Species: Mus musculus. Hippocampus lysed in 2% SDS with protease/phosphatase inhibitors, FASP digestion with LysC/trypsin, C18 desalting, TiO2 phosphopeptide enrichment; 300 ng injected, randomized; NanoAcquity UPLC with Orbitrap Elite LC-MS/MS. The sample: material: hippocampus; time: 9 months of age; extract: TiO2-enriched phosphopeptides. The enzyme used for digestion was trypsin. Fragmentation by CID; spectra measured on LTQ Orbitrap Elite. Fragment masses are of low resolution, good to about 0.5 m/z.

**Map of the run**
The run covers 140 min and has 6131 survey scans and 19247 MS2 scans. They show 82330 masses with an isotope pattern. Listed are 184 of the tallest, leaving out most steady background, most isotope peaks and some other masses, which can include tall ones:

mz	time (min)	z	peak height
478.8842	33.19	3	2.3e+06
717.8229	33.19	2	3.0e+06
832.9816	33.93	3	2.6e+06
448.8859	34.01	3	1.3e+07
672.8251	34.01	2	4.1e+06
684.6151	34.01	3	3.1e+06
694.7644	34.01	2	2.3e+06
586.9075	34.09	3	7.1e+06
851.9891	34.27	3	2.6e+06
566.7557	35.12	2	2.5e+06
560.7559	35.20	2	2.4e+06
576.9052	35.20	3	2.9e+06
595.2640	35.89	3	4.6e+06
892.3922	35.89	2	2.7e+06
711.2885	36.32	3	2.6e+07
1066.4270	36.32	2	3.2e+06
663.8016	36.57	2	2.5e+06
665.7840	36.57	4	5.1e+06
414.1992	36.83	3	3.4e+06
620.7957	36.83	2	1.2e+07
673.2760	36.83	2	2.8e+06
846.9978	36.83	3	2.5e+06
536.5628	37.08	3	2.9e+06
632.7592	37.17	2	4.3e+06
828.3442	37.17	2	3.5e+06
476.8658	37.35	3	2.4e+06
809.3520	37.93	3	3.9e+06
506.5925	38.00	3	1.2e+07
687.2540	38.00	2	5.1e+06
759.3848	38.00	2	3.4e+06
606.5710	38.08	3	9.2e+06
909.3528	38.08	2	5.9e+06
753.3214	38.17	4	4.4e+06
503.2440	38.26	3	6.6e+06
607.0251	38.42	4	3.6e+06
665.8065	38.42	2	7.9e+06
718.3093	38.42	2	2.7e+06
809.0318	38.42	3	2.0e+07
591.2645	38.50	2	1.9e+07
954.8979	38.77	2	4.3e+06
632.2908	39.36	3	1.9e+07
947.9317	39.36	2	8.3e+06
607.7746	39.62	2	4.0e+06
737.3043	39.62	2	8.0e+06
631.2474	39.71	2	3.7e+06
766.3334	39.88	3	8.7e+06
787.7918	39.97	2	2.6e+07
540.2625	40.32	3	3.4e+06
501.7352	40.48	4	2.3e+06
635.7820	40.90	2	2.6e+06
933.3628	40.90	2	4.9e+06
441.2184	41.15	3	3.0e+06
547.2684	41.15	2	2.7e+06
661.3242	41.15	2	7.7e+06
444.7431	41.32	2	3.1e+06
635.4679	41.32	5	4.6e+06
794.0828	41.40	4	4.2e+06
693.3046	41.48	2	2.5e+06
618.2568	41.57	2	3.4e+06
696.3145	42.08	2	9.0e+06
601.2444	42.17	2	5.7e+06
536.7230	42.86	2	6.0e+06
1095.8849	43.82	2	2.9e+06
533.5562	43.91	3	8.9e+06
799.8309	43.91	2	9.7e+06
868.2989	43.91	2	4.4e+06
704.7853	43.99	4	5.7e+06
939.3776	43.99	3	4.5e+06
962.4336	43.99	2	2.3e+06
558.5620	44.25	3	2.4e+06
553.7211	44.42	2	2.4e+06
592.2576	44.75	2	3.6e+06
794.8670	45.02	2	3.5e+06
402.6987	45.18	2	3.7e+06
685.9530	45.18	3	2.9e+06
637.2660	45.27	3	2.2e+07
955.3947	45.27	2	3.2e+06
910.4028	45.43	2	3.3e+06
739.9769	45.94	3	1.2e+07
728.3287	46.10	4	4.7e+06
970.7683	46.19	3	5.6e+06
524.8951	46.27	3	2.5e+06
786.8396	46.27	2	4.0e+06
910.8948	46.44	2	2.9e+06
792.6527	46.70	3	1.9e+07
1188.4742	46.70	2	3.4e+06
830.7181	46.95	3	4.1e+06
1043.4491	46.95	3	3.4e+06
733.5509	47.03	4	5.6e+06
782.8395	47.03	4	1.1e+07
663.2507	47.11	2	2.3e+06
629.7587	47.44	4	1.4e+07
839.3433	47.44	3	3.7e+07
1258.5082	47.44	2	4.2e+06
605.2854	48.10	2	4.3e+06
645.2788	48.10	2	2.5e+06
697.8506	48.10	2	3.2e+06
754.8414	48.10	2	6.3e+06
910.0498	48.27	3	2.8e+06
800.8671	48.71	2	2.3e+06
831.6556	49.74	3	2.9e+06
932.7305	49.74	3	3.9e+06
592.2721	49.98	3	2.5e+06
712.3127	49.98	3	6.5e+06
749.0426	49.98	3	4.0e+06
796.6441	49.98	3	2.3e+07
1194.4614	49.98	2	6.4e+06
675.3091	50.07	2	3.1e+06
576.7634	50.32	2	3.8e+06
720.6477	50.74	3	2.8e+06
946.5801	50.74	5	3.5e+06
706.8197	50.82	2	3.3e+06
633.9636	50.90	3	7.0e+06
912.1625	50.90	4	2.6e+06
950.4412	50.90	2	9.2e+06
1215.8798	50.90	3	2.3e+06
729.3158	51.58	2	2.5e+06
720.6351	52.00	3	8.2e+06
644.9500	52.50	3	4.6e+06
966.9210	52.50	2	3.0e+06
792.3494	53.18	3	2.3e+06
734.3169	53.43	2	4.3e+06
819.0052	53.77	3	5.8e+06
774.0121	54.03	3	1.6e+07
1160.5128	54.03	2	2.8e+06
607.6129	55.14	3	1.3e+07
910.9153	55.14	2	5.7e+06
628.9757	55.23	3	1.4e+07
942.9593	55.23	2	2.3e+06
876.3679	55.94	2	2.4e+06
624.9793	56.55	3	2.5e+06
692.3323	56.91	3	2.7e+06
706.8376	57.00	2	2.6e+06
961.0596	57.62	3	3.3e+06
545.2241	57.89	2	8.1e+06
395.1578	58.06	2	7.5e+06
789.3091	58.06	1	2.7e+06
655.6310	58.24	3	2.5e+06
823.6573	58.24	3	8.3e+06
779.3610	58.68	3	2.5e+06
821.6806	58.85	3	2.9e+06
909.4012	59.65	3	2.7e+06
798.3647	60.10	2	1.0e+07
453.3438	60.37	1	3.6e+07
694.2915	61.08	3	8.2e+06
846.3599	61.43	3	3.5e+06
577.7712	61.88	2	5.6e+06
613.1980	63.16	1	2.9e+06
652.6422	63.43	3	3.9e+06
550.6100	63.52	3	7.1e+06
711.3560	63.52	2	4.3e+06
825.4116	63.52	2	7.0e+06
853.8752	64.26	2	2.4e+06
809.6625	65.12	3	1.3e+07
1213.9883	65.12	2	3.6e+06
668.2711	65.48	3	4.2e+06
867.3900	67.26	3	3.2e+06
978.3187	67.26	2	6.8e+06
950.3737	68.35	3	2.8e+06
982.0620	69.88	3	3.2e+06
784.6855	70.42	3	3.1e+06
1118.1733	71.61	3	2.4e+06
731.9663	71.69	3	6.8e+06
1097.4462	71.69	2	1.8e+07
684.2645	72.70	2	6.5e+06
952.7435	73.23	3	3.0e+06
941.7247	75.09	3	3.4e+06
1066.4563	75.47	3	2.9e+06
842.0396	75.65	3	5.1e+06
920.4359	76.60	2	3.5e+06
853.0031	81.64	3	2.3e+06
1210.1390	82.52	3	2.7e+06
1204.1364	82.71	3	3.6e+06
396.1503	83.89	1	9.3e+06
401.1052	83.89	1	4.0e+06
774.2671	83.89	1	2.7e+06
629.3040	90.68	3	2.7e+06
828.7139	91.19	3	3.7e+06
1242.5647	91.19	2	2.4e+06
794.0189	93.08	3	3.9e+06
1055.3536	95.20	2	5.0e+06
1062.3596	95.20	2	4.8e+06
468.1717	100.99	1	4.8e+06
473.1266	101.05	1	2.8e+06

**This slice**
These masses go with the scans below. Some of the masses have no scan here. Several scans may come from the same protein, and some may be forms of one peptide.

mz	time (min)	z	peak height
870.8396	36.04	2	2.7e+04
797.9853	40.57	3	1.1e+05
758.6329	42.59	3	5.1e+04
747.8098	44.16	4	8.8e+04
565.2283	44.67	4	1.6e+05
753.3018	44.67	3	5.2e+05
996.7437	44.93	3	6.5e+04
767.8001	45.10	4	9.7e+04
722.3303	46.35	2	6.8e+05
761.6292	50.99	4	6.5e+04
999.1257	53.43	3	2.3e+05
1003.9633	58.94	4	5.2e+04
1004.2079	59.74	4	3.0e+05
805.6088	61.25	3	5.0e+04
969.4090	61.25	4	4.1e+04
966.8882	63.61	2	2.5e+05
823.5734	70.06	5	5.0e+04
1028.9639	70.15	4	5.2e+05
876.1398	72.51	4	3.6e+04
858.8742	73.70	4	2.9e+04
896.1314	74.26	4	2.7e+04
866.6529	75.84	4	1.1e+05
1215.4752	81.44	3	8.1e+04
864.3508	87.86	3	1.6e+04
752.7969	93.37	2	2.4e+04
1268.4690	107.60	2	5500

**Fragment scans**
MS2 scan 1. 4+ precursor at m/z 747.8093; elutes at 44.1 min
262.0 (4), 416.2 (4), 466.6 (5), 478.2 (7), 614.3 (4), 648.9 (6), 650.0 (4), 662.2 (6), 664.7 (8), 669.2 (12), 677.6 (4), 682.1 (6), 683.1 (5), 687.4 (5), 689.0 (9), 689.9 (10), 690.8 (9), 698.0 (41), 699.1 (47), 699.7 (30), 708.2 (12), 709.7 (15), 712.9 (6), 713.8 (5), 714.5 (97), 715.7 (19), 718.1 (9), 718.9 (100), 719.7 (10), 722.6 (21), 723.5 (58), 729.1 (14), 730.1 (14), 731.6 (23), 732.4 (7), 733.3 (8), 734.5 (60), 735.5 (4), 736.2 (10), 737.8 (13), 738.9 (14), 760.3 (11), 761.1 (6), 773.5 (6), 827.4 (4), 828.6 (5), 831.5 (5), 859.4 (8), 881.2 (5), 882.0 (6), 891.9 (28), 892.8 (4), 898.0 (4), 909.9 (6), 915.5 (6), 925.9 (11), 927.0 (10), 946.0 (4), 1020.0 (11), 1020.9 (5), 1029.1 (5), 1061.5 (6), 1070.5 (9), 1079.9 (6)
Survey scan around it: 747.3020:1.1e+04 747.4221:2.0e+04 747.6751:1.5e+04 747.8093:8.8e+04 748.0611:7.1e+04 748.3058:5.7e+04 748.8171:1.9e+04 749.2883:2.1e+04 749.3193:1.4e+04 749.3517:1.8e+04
Assigned peaks: 478.2 is y4, 760.3 is y6, 831.5 is y7, 416.2 is y7^2+, 1061.5 is y9, 737.8 is y13^2+, 773.5 is y14^2+, 946.0 is y17^2+, 891.9 is y24^3+, 614.3 is b11^2+, 722.6 is b13^2+, 1029.1 is b19^2+, 662.2 is y6-H3PO4, 733.3 is y7-H3PO4, 689.0 is y13-H3PO4^2+, 736.2 is b7-H2O, 1020.0 is b19-H2O^2+, 1070.5 is b20-H2O^2+ or a10, 723.5 is prec-H3PO4^4+, 761.1 is y6 iso1
Likeliest peptide: EDAPPEDKESESEAKLDGETAS(+79.97)DSESR (likely); alternatively EDAPPEDKESESEAKLDGETASDS(+79.97)ESR (unlikely); alternatively EDAPPEDKESESEAKLDGETASDSES(+79.97)R (unlikely)

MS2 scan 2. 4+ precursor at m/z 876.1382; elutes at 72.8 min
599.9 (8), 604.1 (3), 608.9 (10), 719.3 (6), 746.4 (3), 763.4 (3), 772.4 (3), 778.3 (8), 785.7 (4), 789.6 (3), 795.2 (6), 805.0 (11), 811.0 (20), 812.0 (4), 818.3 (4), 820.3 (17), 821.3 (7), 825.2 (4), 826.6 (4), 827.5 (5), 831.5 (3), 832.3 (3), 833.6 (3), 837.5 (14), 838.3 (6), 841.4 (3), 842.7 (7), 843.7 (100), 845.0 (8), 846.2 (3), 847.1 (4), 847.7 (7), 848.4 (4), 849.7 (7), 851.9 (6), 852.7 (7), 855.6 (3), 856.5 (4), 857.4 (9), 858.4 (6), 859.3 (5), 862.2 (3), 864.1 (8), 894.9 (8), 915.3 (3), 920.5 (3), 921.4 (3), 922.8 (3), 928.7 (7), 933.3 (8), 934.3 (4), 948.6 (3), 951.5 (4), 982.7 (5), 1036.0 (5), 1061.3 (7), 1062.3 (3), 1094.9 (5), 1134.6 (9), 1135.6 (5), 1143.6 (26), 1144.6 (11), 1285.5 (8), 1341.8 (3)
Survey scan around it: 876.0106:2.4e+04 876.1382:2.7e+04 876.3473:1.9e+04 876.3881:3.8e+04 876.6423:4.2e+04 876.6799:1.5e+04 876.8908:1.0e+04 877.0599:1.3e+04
Assigned peaks: 604.1 is y5, 719.3 is y6, 820.3 is y7, 933.3 is y8, 608.9 is y10^2+, 951.5 is b9, 1143.6 is b21^2+, 1285.5 is b23^2+, 915.3 is y8-H2O, 1134.6 is b21-H2O^2+, 821.3 is y7 iso1, 934.3 is y8 iso1
Likeliest peptide: GKETPEPLVEEGPQS(+79.97)PEGESQPWLTDDADQR (likely); alternatively GKETPEPLVEEGPQSPEGES(+79.97)QPWLTDDADQR (unlikely)

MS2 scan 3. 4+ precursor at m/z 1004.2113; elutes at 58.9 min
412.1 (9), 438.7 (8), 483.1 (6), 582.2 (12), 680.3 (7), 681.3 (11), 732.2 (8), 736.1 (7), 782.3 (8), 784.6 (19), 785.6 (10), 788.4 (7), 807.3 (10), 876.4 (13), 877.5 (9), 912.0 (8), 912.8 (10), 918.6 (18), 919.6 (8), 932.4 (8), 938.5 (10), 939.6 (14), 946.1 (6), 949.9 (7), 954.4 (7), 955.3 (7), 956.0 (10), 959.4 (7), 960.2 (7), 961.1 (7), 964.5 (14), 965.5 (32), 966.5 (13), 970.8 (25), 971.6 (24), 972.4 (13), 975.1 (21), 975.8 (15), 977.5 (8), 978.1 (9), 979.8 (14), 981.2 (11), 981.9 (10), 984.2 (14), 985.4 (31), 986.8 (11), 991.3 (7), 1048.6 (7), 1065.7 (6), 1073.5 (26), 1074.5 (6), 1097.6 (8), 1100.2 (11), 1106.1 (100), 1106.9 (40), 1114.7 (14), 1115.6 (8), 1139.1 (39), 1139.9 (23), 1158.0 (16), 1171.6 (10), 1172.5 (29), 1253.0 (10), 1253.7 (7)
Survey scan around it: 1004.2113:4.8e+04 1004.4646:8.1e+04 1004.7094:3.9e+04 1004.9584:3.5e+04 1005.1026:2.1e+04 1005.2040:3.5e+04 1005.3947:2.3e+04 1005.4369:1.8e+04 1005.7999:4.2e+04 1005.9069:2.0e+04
Assigned peaks: 876.4 is y9, 438.7 is y9^2+, 977.5 is y10, 784.6 is y15^2+, 985.4 is y18^2+, 1097.6 is y20^2+, 732.2 is y20^3+, 788.4 is y22^3+, 807.3 is y23^3+, 1106.1 is y32^3+, 1139.1 is y33^3+, 1048.6 is y20-H3PO4^2+, 412.1 is b4-NH3, 483.1 is b5-NH3, 582.2 is b6-NH3, 680.3 is b7-H2O, 681.3 is b7-NH3, 949.9 is b20-H2O^2+, 979.8 is prec-H3PO4^4+
Likeliest peptide: QENGAVVPLQAGDGEEGPAPQPHS(+79.97)PPS(+79.97)TKTPPANGAPPR with an M+1 precursor (possible); alternatively QENGAVVPLQAGDGEEGPAPQPHS(+79.97)PPST(+79.97)KTPPANGAPPR with an M+1 precursor (unlikely); alternatively QENGAVVPLQAGDGEEGPAPQPHS(+79.97)PPSTKT(+79.97)PPANGAPPR with an M+1 precursor (unlikely)

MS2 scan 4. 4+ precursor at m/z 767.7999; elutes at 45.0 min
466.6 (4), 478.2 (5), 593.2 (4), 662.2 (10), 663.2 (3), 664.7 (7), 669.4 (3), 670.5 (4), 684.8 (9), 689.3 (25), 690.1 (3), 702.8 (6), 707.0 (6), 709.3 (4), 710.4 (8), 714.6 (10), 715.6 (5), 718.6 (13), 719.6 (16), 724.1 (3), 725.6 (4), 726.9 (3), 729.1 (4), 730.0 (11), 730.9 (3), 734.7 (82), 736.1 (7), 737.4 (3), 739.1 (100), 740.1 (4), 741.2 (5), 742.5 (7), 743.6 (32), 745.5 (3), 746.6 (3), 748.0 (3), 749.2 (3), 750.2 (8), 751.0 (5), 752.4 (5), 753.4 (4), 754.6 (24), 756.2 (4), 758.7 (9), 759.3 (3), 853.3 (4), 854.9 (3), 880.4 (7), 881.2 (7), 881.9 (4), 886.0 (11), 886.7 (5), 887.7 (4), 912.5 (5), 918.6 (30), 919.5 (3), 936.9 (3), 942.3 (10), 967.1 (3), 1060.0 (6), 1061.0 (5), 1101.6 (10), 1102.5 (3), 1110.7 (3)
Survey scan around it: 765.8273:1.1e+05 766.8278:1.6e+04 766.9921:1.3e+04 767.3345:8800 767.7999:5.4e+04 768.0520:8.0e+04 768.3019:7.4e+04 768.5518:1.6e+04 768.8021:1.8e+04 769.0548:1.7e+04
Assigned peaks: 478.2 is y4, 593.2 is y5, 730.0 is y19^3+, 918.6 is y24^3+, 942.3 is y25^3+, 662.2 is y6-H2O, 967.1 is b17-H3PO4^2+, 1060.0 is b19-H3PO4^2+, 1110.7 is b20-H3PO4^2+, 886.0 is y24-H3PO4^3+ or y23^3+, 743.6 is prec-H3PO4^4+, 663.2 is y6-H2O iso1
Likeliest peptide: EDAPPEDKES(+79.97)ES(+79.97)EAKLDGETASDSESR (unlikely); alternatively EDAPPEDKESES(+79.97)EAKLDGET(+79.97)ASDSESR (unlikely); alternatively EDAPPEDKESES(+79.97)EAKLDGETAS(+79.97)DSESR (unlikely); alternatively EDAPPEDKES(+79.97)ESEAKLDGET(+79.97)ASDSESR (unlikely)

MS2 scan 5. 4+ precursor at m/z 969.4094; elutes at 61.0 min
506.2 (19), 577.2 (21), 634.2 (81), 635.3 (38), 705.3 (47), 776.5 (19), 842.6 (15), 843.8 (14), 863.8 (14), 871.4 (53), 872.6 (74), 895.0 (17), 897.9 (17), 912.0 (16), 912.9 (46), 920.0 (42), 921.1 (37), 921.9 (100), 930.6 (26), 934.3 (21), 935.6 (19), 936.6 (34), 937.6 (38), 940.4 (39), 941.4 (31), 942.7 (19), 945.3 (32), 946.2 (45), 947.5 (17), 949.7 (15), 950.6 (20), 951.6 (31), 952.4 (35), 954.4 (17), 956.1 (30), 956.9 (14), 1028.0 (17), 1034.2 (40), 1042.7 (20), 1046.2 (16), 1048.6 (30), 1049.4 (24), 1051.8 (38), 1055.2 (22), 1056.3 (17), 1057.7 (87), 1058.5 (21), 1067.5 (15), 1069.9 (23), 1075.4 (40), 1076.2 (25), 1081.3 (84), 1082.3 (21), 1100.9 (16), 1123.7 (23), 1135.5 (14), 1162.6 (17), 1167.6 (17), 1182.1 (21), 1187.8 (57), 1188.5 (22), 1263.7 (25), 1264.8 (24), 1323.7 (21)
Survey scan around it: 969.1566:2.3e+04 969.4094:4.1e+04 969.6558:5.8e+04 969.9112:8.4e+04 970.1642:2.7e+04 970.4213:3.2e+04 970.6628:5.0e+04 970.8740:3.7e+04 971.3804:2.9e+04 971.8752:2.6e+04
Assigned peaks: 506.2 is y4, 577.2 is y5, 634.2 is y6, 705.3 is y7, 776.5 is y8, 1034.2 is y10, 934.3 is y18^2+, 1055.2 is y20^2+, 1263.7 is y24^2+, 952.4 is y28^3+, 1187.8 is y34^3+, 1057.7 is b30^3+, 1081.3 is b31^3+, 956.1 is b19-H3PO4^2+, 945.3 is prec-H3PO4^4+, 635.3 is y6 iso1
Likeliest peptide: DAKPES(+79.97)PSEGN(+0.98)GVNSSENQNQEHAGPVEEAAGAMEAR (unlikely); alternatively DAKPES(+79.97)PSEGNGVNSSENQN(+0.98)QEHAGPVEEAAGAMEAR (unlikely); alternatively DAKPES(+79.97)PSEGNGVNSSENQNQEHAGPVEEAAGAMEAR with an M+1 precursor (unlikely); alternatively DAKPES(+79.97)PSEGNGVN(+0.98)SSENQNQEHAGPVEEAAGAMEAR (unlikely)

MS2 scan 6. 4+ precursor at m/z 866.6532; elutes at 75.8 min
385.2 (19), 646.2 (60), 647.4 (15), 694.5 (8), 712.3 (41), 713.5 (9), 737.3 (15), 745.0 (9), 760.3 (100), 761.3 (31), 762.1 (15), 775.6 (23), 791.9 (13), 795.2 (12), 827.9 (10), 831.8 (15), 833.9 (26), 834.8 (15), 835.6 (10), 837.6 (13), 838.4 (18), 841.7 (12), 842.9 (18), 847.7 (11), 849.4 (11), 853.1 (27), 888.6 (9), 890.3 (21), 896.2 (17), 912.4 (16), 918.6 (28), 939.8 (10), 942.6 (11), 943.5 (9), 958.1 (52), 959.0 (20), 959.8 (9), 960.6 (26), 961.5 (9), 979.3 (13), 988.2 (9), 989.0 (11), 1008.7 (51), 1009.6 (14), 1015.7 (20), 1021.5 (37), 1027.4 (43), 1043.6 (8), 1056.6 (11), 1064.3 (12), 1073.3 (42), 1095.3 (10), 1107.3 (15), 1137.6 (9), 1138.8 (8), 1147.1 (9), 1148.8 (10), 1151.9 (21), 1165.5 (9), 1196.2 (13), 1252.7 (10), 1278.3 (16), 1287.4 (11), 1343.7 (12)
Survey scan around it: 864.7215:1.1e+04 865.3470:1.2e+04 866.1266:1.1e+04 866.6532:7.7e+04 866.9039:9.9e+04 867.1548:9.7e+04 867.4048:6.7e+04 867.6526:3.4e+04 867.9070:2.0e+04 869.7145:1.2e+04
Assigned peaks: 646.2 is y6, 760.3 is y7, 960.6 is y9, 745.0 is y14^2+, 958.1 is y18^2+, 1008.7 is y19^2+, 385.2 is b4, 712.3 is b7, 888.6 is b16^2+, 1196.2 is b22^2+, 1043.6 is b19-H2O^2+, 1147.1 is b22-H3PO4^2+, 1073.3 is y20^2+ or y10, 1252.7 is b23^2+ or y23-H2O^2+, 1343.7 is y13-NH3 or b25-H2O^2+, 647.4 is y6 iso1, 713.5 is b7 iso1, 761.3 is y7 iso1, 961.5 is y9 iso1
Likeliest peptide: AELAPETTET(+79.97)PVETPETVQATDLSLNPEEGSK (possible); alternatively AELAPETTETPVET(+79.97)PETVQATDLSLNPEEGSK (unlikely); alternatively AELAPETT(+79.97)ETPVETPETVQATDLSLNPEEGSK (unlikely)

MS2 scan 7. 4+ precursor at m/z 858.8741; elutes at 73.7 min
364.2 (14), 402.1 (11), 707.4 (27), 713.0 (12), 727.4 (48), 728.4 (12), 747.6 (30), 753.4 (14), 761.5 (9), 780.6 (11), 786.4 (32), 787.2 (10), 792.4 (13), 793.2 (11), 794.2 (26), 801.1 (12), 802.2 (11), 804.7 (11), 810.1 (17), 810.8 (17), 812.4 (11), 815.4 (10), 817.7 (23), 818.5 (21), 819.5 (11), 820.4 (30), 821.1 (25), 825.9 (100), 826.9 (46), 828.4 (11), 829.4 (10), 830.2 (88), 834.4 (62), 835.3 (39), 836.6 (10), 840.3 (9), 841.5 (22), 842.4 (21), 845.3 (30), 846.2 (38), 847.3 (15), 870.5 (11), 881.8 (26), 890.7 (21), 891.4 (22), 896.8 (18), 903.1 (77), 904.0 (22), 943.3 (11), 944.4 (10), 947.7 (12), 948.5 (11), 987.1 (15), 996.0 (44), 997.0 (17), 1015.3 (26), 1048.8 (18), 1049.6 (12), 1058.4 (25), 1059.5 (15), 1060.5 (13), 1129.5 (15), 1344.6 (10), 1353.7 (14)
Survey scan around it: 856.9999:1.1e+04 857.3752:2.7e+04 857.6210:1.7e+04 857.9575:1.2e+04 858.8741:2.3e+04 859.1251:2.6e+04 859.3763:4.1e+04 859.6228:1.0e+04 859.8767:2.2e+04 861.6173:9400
Assigned peaks: 402.1 is y3, 727.4 is y6, 364.2 is y6^2+, 828.4 is y7, 943.3 is y8, 1058.4 is y9, 996.0 is b18^2+, 1353.7 is b25^2+, 881.8 is b16-H2O^2+, 1129.5 is b21-H2O^2+, 1344.6 is b25-H2O^2+, 890.7 is b16^2+ or b17-H3PO4^2+, 834.4 is prec-H3PO4^4+, 728.4 is y6 iso1, 1059.5 is y9 iso1
Likeliest peptide: LDGETAS(+79.97)DSES(+79.97)RAETAPLPTSVDDTPEVLNR (unlikely); alternatively LDGETAS(+79.97)DS(+79.97)ESRAETAPLPTSVDDTPEVLNR (unlikely); alternatively LDGET(+79.97)ASDSES(+79.97)RAETAPLPTSVDDTPEVLNR (unlikely); alternatively LDGET(+79.97)ASDS(+79.97)ESRAETAPLPTSVDDTPEVLNR (unlikely)

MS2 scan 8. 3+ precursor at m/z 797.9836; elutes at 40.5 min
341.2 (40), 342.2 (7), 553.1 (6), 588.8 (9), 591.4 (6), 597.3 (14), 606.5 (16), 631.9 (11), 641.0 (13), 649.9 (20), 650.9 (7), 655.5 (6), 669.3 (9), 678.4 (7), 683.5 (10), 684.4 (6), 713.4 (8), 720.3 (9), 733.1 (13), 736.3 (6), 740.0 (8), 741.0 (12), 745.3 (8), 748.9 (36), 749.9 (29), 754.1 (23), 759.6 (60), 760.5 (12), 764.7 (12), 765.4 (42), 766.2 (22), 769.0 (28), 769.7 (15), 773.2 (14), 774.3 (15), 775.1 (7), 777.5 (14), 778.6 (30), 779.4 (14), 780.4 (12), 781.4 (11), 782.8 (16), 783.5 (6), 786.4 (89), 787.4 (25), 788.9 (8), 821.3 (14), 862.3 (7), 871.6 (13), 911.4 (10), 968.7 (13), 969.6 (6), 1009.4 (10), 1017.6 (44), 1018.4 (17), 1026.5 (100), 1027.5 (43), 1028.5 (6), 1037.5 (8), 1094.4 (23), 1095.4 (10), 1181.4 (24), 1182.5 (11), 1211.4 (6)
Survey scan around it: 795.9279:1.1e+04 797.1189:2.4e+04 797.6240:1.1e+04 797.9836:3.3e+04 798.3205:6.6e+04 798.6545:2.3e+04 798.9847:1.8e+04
Assigned peaks: 341.2 is y3, 553.1 is y5, 720.3 is y6, 821.3 is y7, 1037.5 is y9, 1094.4 is y10, 1181.4 is y11, 591.4 is y11^2+, 655.5 is y12^2+, 1211.4 is b12, 649.9 is b13^2+, 678.4 is b14^2+, 786.4 is b16^2+, 968.7 is b19^2+, 1026.5 is b20^2+, 597.3 is b12-H2O^2+, 669.3 is b14-H2O^2+, 777.5 is b16-H2O^2+, 1017.6 is b20-H2O^2+, 606.5 is b12^2+ or y12-H3PO4^2+, 911.4 is b9 or b18-H2O^2+, 1009.4 is y19^2+ or b10-NH3, 765.4 is prec-H3PO4^3+, 1095.4 is y10 iso1, 1182.5 is y11 iso1
Likeliest peptide: TGSEHNGPMDGQSGSETS(+79.97)PDPPK (probable)

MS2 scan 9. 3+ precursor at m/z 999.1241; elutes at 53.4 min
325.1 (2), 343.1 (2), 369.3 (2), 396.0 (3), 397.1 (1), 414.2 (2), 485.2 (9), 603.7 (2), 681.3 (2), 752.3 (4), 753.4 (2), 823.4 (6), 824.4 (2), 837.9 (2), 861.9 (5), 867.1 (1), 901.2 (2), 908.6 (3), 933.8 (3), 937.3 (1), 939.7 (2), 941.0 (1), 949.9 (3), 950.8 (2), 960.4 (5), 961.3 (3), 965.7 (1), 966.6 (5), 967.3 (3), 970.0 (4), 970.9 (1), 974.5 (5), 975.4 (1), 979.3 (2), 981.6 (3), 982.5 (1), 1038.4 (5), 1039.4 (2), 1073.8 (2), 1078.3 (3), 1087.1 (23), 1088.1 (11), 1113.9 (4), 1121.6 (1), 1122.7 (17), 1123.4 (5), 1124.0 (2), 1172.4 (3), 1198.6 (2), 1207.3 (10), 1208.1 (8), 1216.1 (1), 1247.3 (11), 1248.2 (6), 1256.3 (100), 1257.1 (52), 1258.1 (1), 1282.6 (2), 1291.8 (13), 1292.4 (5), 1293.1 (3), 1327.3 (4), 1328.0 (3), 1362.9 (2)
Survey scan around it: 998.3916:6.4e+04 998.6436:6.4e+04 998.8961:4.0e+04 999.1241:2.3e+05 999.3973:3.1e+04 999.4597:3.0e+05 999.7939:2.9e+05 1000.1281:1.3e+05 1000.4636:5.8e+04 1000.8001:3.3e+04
Assigned peaks: 967.3 is y9, 861.9 is y16^2+, 1087.1 is y21^2+, 1122.7 is y22^2+, 1256.3 is y25^2+, 1291.8 is y26^2+, 1327.3 is y27^2+, 414.2 is b5, 485.2 is b6, 752.3 is b9, 823.4 is b10, 1198.6 is y24-H2O^2+, 1247.3 is y25-H2O^2+, 325.1 is b4-H2O, 1207.3 is y25-H3PO4^2+ or y24^2+, 753.4 is b9 iso1, 824.4 is b10 iso1
Likeliest peptide: AEAAAAPAVAPGPAQPGHVS(+79.97)PTPATTS(+79.97)PGEK (likely); alternatively AEAAAAPAVAPGPAQPGHVS(+79.97)PTPATT(+79.97)SPGEK (unlikely); alternatively AEAAAAPAVAPGPAQPGHVS(+79.97)PTPAT(+79.97)TSPGEK (unlikely)

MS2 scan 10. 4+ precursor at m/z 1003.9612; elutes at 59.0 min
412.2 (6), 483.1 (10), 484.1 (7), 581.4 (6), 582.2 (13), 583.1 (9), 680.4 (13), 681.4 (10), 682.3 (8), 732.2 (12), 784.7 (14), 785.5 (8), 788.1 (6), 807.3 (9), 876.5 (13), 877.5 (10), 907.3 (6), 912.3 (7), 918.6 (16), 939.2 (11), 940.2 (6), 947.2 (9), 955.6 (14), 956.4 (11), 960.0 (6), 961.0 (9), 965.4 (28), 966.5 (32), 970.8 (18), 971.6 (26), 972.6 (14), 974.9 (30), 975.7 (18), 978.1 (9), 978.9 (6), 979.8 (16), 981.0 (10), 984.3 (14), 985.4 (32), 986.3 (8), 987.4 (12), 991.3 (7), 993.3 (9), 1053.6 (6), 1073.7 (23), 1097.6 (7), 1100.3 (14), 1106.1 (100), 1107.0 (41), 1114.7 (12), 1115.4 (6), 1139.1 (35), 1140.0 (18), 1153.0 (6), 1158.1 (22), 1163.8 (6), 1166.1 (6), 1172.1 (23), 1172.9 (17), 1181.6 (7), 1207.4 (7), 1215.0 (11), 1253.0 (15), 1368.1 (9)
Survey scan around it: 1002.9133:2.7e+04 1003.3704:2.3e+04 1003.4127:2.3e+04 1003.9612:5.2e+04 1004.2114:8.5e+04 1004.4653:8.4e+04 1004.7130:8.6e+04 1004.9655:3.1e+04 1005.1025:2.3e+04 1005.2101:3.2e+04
Assigned peaks: 876.5 is y9, 784.7 is y15^2+, 985.4 is y18^2+, 1097.6 is y20^2+, 732.2 is y20^3+, 1181.6 is y22^2+, 788.1 is y22^3+, 807.3 is y23^3+, 1368.1 is y26^2+, 912.3 is y26^3+, 993.3 is y29^3+, 1106.1 is y32^3+, 1139.1 is y33^3+, 1172.1 is y34^3+, 412.2 is b4-NH3, 483.1 is b5-NH3, 581.4 is b6-H2O, 582.2 is b6-NH3, 680.4 is b7-H2O, 979.8 is prec-H3PO4^4+, 877.5 is y9 iso1
Likeliest peptide: QENGAVVPLQAGDGEEGPAPQPHS(+79.97)PPSTKT(+79.97)PPANGAPPR (possible); alternatively QENGAVVPLQAGDGEEGPAPQPHS(+79.97)PPS(+79.97)TKTPPANGAPPR (unlikely); alternatively QENGAVVPLQAGDGEEGPAPQPHS(+79.97)PPST(+79.97)KTPPANGAPPR (unlikely)

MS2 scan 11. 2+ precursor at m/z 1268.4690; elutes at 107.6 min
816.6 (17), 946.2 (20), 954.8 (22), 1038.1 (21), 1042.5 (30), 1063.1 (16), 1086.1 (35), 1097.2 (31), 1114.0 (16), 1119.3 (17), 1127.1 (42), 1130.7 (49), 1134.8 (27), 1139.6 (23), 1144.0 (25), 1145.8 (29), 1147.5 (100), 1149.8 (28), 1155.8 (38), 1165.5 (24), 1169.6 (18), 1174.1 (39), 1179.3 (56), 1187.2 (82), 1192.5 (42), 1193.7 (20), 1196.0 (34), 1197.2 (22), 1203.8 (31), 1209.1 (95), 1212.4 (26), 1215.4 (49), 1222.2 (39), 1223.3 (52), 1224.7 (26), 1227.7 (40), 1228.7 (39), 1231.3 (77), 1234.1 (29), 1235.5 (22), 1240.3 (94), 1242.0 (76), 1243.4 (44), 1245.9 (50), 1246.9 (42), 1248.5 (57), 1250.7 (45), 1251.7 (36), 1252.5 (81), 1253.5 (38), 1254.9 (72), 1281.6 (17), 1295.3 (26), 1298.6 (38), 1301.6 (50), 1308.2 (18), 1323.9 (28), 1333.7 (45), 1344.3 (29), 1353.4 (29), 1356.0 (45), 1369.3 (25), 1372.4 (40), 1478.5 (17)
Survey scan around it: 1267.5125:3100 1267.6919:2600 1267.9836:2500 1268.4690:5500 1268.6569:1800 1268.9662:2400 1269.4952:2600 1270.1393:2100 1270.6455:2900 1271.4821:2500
Assigned peaks: none made
Likeliest peptide: unknown

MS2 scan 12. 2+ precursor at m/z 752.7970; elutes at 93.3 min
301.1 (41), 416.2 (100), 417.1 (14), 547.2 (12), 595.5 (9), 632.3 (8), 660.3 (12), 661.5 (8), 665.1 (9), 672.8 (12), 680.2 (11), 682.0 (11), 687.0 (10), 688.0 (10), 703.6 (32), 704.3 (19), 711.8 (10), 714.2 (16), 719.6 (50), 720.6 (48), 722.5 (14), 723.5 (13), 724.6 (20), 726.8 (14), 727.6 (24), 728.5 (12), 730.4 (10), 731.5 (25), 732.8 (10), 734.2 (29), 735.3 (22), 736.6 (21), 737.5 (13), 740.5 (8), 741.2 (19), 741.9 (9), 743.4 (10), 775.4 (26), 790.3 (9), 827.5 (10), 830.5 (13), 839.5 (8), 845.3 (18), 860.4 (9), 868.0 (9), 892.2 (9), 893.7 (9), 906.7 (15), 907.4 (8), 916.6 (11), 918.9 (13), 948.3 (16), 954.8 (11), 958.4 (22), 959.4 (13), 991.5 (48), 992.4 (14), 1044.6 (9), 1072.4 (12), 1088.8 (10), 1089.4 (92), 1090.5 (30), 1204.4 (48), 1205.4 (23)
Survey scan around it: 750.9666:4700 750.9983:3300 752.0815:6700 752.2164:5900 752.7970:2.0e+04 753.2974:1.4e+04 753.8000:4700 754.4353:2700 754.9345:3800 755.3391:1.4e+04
Assigned peaks: 301.1 is y3, 416.2 is y4, 547.2 is y5, 660.3 is y6, 775.4 is y7, 730.4 is b6, 845.3 is b7, 958.4 is b8, 1089.4 is b9, 1204.4 is b10, 632.3 is b6-H3PO4, 860.4 is b8-H3PO4, 991.5 is b9-H3PO4, 1072.4 is b9-NH3, 703.6 is prec-H3PO4^2+, 417.1 is y4 iso1, 959.4 is b8 iso1, 992.4 is b9-H3PO4 iso1, 1090.5 is b9 iso1, 1205.4 is b10 iso1
Likeliest peptide: MFGS(+79.97)NLDLMDPGQ (probable)

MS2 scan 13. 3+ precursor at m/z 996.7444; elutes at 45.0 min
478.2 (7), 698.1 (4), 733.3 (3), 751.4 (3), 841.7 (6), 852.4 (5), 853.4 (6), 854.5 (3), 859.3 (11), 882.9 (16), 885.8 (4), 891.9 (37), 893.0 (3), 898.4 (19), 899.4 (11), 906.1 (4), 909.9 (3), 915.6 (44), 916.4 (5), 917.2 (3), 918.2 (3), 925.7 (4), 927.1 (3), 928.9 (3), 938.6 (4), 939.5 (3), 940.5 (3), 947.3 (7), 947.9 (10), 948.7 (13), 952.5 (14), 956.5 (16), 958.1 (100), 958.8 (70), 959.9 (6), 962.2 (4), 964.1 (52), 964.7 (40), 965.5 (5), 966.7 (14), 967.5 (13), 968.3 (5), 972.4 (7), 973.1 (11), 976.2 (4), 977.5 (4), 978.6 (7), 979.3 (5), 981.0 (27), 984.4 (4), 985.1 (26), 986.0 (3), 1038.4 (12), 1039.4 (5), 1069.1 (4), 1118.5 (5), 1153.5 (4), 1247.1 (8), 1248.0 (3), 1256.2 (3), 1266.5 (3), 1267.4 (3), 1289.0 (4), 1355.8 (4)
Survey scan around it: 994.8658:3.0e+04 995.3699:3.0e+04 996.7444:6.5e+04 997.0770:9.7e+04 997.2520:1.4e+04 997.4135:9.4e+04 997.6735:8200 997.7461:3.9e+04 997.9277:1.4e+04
Assigned peaks: 478.2 is y4, 852.4 is y8, 1038.4 is y10, 1153.5 is y11, 1266.5 is y12, 891.9 is y24^3+, 915.6 is y25^3+, 1256.2 is b23^2+, 940.5 is y18-H3PO4^2+, 882.9 is y25-H3PO4^3+, 947.9 is y26-H2O^3+, 927.1 is b17-H3PO4^2+, 966.7 is b17-H2O^2+, 859.3 is y23^3+ or y24-H3PO4^3+, 964.1 is prec-H3PO4^3+, 1039.4 is y10 iso1, 1267.4 is y12 iso1
Likeliest peptide: EDAPPEDKES(+79.97)ESEAKLDGETASDSESR (likely); alternatively EDAPPEDKESES(+79.97)EAKLDGETASDSESR (unlikely)

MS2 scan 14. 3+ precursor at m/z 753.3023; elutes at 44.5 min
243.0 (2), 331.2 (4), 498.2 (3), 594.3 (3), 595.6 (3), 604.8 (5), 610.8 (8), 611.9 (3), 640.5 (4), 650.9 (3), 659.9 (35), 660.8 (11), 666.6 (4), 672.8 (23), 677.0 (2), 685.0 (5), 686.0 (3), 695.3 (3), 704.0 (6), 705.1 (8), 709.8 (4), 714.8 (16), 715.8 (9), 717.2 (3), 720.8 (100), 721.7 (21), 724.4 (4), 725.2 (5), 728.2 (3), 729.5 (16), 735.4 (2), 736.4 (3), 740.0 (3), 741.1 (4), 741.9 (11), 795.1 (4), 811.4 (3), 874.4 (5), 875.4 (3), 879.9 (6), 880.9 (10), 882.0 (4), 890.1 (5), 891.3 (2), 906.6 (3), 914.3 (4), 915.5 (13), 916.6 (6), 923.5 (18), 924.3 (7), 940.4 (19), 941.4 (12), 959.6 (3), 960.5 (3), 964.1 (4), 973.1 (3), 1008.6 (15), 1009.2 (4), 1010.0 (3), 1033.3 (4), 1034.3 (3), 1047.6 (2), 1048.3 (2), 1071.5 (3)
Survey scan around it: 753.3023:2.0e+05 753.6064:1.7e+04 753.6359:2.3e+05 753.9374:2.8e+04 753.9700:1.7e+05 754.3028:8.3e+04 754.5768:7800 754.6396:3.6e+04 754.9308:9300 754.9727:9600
Assigned peaks: 331.2 is y3, 498.2 is y4, 594.3 is y10^2+, 659.9 is y11^2+, 811.4 is y14^2+, 879.9 is y15^2+, 923.5 is y16^2+, 973.1 is y17^2+, 1008.6 is y18^2+, 672.8 is y18^3+, 243.0 is b2, 940.4 is b9, 1071.5 is b10, 604.8 is b11^2+, 880.9 is b16^2+, 735.4 is y7-H3PO4, 874.4 is y16-H3PO4^2+, 959.6 is y18-H3PO4^2+, 915.5 is b17-H3PO4^2+, 720.8 is prec-H3PO4^3+, 941.4 is b9 iso1
Likeliest peptide: LEAVSHTSDMHC(+57.02)GYGDS(+79.97)PSK (probable); alternatively LEAVSHTSDMHC(+57.02)GYGDSPS(+79.97)K (unlikely)

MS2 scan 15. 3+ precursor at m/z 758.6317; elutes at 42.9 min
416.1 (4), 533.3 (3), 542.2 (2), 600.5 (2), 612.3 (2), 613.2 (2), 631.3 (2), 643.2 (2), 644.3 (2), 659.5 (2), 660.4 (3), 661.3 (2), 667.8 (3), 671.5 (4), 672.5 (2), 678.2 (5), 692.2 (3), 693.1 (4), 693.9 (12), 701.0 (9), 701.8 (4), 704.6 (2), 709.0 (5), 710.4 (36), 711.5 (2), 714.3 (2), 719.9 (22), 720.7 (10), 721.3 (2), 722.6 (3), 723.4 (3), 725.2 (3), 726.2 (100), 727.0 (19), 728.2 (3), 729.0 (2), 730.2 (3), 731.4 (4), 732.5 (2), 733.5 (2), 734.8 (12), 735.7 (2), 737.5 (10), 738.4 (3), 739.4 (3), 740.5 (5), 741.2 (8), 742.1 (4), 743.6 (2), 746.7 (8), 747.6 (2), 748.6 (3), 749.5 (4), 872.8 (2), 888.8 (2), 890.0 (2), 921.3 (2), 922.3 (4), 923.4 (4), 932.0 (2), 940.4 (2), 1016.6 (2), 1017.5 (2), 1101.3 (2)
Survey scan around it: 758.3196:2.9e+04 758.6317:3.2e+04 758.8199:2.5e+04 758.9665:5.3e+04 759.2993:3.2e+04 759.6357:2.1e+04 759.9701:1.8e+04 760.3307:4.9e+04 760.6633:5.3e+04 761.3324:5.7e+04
Relative to scan 14, this peptide measures about 15.99 Da heavier. Shared peaks include scan 14's b9. Moved by the same mass, divided by the ion's charge: scan 14's b16^2+ to 888.8, y11^2+ to 667.8, y18^2+ to 1016.6.
Assigned peaks: 613.2 is y5, 667.8 is y11^2+, 725.2 is y12^2+, 1016.6 is y18^2+, 940.4 is b9, 888.8 is b16^2+, 719.9 is y13-H3PO4^2+, 710.4 is b19^3+ or a7, 726.2 is prec-H3PO4^3+
Likeliest peptide: LEAVSHTSDM(+15.99)HC(+57.02)GYGDS(+79.97)PSK (probable); alternatively LEAVSHTSDM(+15.99)HC(+57.02)GYGDSPS(+79.97)K (unlikely)

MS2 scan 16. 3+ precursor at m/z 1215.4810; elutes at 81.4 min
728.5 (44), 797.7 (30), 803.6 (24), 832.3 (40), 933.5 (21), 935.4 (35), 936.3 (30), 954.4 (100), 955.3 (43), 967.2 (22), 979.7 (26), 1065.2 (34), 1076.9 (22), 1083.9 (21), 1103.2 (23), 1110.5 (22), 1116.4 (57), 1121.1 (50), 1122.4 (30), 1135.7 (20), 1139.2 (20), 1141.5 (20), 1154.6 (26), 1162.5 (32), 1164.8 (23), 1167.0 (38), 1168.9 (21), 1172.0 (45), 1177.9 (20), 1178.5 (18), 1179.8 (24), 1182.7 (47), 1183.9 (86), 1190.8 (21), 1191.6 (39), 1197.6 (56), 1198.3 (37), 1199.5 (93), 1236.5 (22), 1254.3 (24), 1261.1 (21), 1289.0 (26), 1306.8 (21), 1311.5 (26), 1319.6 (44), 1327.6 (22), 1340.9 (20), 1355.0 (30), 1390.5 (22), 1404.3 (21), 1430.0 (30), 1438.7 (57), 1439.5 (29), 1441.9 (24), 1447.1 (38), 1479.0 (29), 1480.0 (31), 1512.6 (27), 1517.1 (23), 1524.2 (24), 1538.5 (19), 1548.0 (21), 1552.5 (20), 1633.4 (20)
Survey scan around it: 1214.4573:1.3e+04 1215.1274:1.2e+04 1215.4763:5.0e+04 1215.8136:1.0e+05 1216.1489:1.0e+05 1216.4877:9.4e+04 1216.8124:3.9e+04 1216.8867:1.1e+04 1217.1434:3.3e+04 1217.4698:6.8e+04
Assigned peaks: 1116.4 is y12, 1110.5 is y23^2+, 1190.8 is y24^2+, 1178.5 is b10, 979.7 is b17^2+, 1236.5 is b22^2+, 1327.6 is b12-H3PO4, 1517.1 is b29-H2O^2+, 1182.7 is prec-H3PO4^3+
Likeliest peptide: LPC(+57.02)NPC(+57.02)ST(+79.97)PASC(+57.02)TSC(+57.02)PSC(+57.02)GPVTGGSPSGHGASM(+15.99)GR (unlikely); alternatively LPC(+57.02)NPC(+57.02)S(+79.97)TPASC(+57.02)TSC(+57.02)PSC(+57.02)GPVTGGSPSGHGASM(+15.99)GR (unlikely)

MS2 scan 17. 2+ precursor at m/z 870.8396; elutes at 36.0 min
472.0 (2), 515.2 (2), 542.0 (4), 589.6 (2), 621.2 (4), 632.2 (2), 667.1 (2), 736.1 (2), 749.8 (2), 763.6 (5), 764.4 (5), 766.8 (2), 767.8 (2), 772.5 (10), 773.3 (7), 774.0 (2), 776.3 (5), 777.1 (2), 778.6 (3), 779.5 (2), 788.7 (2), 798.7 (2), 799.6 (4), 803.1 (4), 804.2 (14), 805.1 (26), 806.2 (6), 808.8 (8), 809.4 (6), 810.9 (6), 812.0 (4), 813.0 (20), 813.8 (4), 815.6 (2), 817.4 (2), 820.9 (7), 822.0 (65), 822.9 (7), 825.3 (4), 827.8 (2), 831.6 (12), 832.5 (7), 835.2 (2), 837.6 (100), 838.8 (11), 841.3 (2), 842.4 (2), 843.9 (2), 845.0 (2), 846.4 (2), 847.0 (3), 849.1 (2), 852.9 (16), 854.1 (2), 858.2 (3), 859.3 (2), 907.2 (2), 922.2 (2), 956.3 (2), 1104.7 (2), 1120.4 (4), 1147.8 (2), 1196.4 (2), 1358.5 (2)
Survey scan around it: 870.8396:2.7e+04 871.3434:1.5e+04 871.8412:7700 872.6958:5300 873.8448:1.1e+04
Assigned peaks: 621.2 is y6, 1120.4 is b10, 831.6 is y8-H2O, 822.0 is prec-H3PO4^2+
Likeliest peptide: KSS(+79.97)PSTGS(+79.97)LDSGNESK (unlikely); alternatively KSS(+79.97)PS(+79.97)TGSLDSGNESK (unlikely); alternatively KSS(+79.97)PST(+79.97)GSLDSGNESK (unlikely); alternatively KS(+79.97)SPSTGS(+79.97)LDSGNESK (unlikely)

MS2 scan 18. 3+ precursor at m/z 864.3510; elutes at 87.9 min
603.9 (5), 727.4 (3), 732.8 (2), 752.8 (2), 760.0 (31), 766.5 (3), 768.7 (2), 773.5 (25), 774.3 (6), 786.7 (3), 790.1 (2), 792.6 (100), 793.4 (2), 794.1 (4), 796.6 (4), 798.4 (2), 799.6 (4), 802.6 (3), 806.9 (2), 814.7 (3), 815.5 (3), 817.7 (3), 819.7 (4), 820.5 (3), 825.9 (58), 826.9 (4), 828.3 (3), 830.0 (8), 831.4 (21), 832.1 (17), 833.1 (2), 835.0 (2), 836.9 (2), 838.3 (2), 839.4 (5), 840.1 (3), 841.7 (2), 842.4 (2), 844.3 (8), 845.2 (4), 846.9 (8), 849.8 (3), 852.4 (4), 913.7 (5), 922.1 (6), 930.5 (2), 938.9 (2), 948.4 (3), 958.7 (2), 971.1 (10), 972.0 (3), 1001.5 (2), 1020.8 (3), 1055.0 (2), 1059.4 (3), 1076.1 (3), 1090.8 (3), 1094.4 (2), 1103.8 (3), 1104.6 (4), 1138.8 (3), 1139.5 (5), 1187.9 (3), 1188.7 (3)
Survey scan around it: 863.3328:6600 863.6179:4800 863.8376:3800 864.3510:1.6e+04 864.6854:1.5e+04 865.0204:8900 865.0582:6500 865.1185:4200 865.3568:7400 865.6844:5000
Assigned peaks: 773.5 is y12^2+, 971.1 is y15^2+, 792.6 is y19^3+, 825.9 is y20^3+, 844.3 is b14^2+, 948.4 is b9-H3PO4, 760.0 is y18^3+ or y19-H3PO4^3+, 832.1 is prec-H3PO4^3+
Likeliest peptide: DTPAS(+79.97)VDS(+79.97)IPLEWDHDYDLSR (probable)

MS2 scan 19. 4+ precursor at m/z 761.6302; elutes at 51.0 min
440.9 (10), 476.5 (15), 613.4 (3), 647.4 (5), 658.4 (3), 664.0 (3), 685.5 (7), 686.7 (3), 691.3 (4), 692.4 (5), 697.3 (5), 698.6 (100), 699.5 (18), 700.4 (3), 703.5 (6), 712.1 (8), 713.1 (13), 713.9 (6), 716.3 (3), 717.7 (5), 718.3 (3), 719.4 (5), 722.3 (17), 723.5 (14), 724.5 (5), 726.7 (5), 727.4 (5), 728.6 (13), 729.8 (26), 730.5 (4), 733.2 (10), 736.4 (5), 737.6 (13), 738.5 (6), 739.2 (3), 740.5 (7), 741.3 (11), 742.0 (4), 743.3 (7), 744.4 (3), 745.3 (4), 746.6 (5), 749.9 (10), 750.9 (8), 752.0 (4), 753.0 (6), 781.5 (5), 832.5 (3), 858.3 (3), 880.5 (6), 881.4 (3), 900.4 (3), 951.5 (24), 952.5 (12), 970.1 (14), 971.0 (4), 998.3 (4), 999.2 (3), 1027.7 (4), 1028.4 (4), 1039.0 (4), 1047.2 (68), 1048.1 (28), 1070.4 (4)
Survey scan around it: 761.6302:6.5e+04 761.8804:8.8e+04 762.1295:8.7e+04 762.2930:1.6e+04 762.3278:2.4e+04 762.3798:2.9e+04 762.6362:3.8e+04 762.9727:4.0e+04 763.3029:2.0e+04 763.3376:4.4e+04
Assigned peaks: 970.1 is y19^2+, 1047.2 is y21^2+, 698.6 is y21^3+, 722.3 is y22^3+, 613.4 is b7, 781.5 is b9, 880.5 is b10, 440.9 is b10^2+, 951.5 is b11, 476.5 is b11^2+, 749.9 is b17^2+, 741.3 is b17-H2O^2+ or b17-NH3^2+, 881.4 is b10 iso1, 952.5 is b11 iso1
Likeliest peptide: KAEAAAAPAVAPGPAQPGHVS(+79.97)PTPATTSPGEK (possible); alternatively KAEAAAAPAVAPGPAQPGHVSPTPATTS(+79.97)PGEK (unlikely); alternatively KAEAAAAPAVAPGPAQPGHVSPT(+79.97)PATTSPGEK (unlikely)

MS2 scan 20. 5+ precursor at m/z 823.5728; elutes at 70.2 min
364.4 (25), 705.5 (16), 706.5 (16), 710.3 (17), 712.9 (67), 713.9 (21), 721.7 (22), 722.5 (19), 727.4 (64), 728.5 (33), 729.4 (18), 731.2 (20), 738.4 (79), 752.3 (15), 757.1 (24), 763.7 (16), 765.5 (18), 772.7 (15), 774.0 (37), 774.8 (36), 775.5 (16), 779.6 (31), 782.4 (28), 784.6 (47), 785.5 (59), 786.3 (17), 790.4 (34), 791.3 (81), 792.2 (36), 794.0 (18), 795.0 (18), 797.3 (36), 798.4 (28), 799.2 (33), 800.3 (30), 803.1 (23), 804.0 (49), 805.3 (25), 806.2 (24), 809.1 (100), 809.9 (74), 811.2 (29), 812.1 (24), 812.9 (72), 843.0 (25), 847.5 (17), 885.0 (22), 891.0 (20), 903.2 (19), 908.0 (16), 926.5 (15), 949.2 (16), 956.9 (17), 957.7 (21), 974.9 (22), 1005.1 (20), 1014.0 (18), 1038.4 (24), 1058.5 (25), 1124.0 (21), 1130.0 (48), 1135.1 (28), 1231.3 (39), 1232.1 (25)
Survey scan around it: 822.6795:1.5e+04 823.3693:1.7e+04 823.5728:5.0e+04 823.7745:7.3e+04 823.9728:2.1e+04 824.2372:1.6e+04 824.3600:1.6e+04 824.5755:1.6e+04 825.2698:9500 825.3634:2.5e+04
Assigned peaks: 727.4 is y6, 364.4 is y6^2+, 1058.5 is y9, 1135.1 is y21^2+, 1231.3 is b23^2+, 926.5 is y8-NH3 or a8, 804.0 is prec-H3PO4^5+, 728.5 is y6 iso1
Likeliest peptide: ESES(+79.97)EAKLDGETASDSESRAETAPLPTSVDDTPEVLNR with an M+1 precursor (unlikely); alternatively ES(+79.97)ESEAKLDGETASDSESRAETAPLPTSVDDTPEVLNR with an M+1 precursor (unlikely); alternatively ESESEAKLDGETAS(+79.97)DSESRAETAPLPTSVDDTPEVLNR with an M+1 precursor (unlikely); alternatively ESESEAKLDGETASDS(+79.97)ESRAETAPLPTSVDDTPEVLNR with an M+1 precursor (unlikely)

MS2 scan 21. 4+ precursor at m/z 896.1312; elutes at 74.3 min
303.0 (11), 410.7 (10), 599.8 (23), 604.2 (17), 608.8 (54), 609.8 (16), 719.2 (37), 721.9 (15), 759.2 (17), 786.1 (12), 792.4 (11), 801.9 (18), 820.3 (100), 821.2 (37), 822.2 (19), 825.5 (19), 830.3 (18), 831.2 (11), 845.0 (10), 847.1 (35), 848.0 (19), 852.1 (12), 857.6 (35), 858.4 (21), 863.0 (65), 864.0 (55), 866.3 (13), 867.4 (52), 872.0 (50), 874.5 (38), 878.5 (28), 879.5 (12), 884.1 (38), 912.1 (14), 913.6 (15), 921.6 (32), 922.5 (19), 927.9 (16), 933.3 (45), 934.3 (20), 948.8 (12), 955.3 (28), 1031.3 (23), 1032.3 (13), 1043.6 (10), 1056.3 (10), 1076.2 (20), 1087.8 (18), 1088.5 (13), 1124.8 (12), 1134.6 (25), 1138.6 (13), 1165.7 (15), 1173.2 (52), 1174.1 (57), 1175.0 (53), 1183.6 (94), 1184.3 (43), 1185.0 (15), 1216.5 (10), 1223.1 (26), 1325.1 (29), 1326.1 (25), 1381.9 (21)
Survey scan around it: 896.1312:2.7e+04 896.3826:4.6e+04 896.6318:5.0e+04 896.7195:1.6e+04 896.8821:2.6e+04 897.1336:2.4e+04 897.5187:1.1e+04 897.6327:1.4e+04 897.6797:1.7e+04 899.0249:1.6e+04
Assigned peaks: 303.0 is y2, 604.2 is y5, 719.2 is y6, 820.3 is y7, 933.3 is y8, 1216.5 is y10, 608.8 is y10^2+, 1031.3 is b9, 1076.2 is b19^2+, 1183.6 is b21^2+, 1325.1 is b23^2+, 1134.6 is b21-H3PO4^2+, 1223.1 is b22-H2O^2+, 872.0 is prec-H3PO4^4+, 821.2 is y7 iso1, 934.3 is y8 iso1, 1032.3 is b9 iso1
Likeliest peptide: GKET(+79.97)PEPLVEEGPQS(+79.97)PEGESQPWLTDDADQR (likely); alternatively GKET(+79.97)PEPLVEEGPQSPEGES(+79.97)QPWLTDDADQR (unlikely); alternatively GKETPEPLVEEGPQS(+79.97)PEGES(+79.97)QPWLTDDADQR (unlikely)

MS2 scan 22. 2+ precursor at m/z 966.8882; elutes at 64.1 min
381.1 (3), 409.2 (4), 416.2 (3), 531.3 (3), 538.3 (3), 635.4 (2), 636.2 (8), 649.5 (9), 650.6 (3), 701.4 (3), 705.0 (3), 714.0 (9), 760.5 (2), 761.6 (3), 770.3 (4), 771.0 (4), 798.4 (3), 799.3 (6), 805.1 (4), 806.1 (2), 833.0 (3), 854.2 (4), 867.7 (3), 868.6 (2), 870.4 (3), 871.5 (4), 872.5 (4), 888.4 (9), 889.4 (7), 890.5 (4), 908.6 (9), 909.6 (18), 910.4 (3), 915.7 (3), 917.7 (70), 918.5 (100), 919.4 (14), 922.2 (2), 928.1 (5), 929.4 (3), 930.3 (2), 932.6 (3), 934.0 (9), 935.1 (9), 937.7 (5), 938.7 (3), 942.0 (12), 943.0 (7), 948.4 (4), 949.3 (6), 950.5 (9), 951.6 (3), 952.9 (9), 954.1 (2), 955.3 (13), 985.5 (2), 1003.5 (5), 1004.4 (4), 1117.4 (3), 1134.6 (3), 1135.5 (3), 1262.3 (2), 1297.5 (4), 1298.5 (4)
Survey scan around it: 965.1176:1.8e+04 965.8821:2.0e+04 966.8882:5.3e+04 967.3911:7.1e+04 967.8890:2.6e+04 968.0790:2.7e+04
Assigned peaks: none made
Likeliest peptide: no confident match

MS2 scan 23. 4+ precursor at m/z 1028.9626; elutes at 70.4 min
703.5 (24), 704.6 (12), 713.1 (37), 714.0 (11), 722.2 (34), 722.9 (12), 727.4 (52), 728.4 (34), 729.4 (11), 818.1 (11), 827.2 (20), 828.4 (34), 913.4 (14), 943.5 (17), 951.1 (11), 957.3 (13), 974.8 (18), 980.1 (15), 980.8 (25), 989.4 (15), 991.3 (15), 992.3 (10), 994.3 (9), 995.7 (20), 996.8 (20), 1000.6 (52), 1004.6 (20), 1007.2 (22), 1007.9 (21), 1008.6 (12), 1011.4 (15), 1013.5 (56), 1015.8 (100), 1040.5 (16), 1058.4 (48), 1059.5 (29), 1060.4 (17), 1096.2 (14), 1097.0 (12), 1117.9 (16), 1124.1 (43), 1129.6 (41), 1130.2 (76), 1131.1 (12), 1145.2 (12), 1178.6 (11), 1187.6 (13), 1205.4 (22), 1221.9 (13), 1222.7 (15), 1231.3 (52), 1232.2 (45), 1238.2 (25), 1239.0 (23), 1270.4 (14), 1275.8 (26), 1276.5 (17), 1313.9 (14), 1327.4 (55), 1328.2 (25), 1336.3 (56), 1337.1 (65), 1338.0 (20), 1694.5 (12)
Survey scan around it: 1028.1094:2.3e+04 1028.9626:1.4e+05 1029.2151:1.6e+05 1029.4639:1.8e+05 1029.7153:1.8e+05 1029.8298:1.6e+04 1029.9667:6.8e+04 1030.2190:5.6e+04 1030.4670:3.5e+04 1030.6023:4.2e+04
Assigned peaks: 727.4 is y6, 828.4 is y7, 943.5 is y8, 1058.4 is y9, 1013.5 is y19^2+, 989.4 is b9, 1145.2 is b21^2+, 1231.3 is b23^2+, 1336.3 is b25^2+, 957.3 is b27^3+, 1129.6 is b32^3+, 1238.2 is b35^3+, 1275.8 is b36^3+, 1040.5 is y9-H2O, 1096.2 is b21-H3PO4^2+ or b31^3+, 1059.5 is y9 iso1
Likeliest peptide: ESESEAKLDGETAS(+79.97)DSESRAETAPLPTSVDDTPEVLNR (unlikely); alternatively ESESEAKLDGETASDSES(+79.97)RAETAPLPTSVDDTPEVLNR (unlikely); alternatively ESESEAKLDGETASDS(+79.97)ESRAETAPLPTSVDDTPEVLNR (unlikely); alternatively ESES(+79.97)EAKLDGETASDSESRAETAPLPTSVDDTPEVLNR (unlikely)

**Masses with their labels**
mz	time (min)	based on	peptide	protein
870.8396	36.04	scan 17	KSS(+79.97)PSTGS(+79.97)LDSGNESK (only a guess)	Acap2, if the peptide is right
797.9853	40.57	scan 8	TGSEHNGPMDGQSGSETS(+79.97)PDPPK	Hspa4l
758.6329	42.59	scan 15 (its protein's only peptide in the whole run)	LEAVSHTSDM(+15.99)HC(+57.02)GYGDS(+79.97)PSK (site uncertain)	Cap1 (rests on one peptide)
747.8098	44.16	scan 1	EDAPPEDKESESEAKLDGETAS(+79.97)DSESR (site uncertain)	Cds2
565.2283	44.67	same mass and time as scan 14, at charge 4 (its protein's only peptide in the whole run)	LEAVSHTSDMHC(+57.02)GYGDS(+79.97)PSK (site uncertain)	Cap1 (rests on one peptide)
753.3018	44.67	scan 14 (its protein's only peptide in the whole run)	LEAVSHTSDMHC(+57.02)GYGDS(+79.97)PSK (site uncertain)	Cap1 (rests on one peptide)
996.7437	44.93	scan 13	EDAPPEDKES(+79.97)ESEAKLDGETASDSESR (site uncertain)	Cds2
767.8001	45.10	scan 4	EDAPPEDKES(+79.97)ES(+79.97)EAKLDGETASDSESR (only a guess)	Cds2, if the peptide is right
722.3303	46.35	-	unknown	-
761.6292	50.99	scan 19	KAEAAAAPAVAPGPAQPGHVS(+79.97)PTPATTSPGEK (site uncertain)	Numbl
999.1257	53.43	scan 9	AEAAAAPAVAPGPAQPGHVS(+79.97)PTPATTS(+79.97)PGEK (site uncertain)	Numbl
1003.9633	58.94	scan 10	QENGAVVPLQAGDGEEGPAPQPHS(+79.97)PPSTKT(+79.97)PPANGAPPR (uncertain)	Prrt2, if the peptide is right
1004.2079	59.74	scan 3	QENGAVVPLQAGDGEEGPAPQPHS(+79.97)PPS(+79.97)TKTPPANGAPPR with an M+1 precursor (only a guess)	Prrt2, if the peptide is right
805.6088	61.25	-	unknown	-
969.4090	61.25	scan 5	DAKPES(+79.97)PSEGN(+0.98)GVNSSENQNQEHAGPVEEAAGAMEAR (only a guess)	Hecw1, if the peptide is right
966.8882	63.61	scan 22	unknown	-
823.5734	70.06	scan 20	ESES(+79.97)EAKLDGETASDSESRAETAPLPTSVDDTPEVLNR with an M+1 precursor (only a guess)	Cds2, if the peptide is right
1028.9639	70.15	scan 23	ESESEAKLDGETAS(+79.97)DSESRAETAPLPTSVDDTPEVLNR (only a guess)	Cds2, if the peptide is right
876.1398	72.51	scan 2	GKETPEPLVEEGPQS(+79.97)PEGESQPWLTDDADQR (site uncertain)	Cracd
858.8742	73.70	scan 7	LDGETAS(+79.97)DSES(+79.97)RAETAPLPTSVDDTPEVLNR (only a guess)	Cds2, if the peptide is right
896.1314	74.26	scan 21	GKET(+79.97)PEPLVEEGPQS(+79.97)PEGESQPWLTDDADQR (site uncertain)	Cracd
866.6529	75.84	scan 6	AELAPETTET(+79.97)PVETPETVQATDLSLNPEEGSK (site uncertain)	Prrt2
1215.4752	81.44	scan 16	LPC(+57.02)NPC(+57.02)ST(+79.97)PASC(+57.02)TSC(+57.02)PSC(+57.02)GPVTGGSPSGHGASM(+15.99)GR (only a guess)	-
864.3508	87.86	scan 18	DTPAS(+79.97)VDS(+79.97)IPLEWDHDYDLSR	Syne1
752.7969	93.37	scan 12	MFGS(+79.97)NLDLMDPGQ	Prkar2a
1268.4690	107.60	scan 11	unknown	-

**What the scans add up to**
- Scans 9 and 19: 2 peptides of Numb-like protein (Numbl, O08919). These scans cover residues 243-274 of its 604 residues.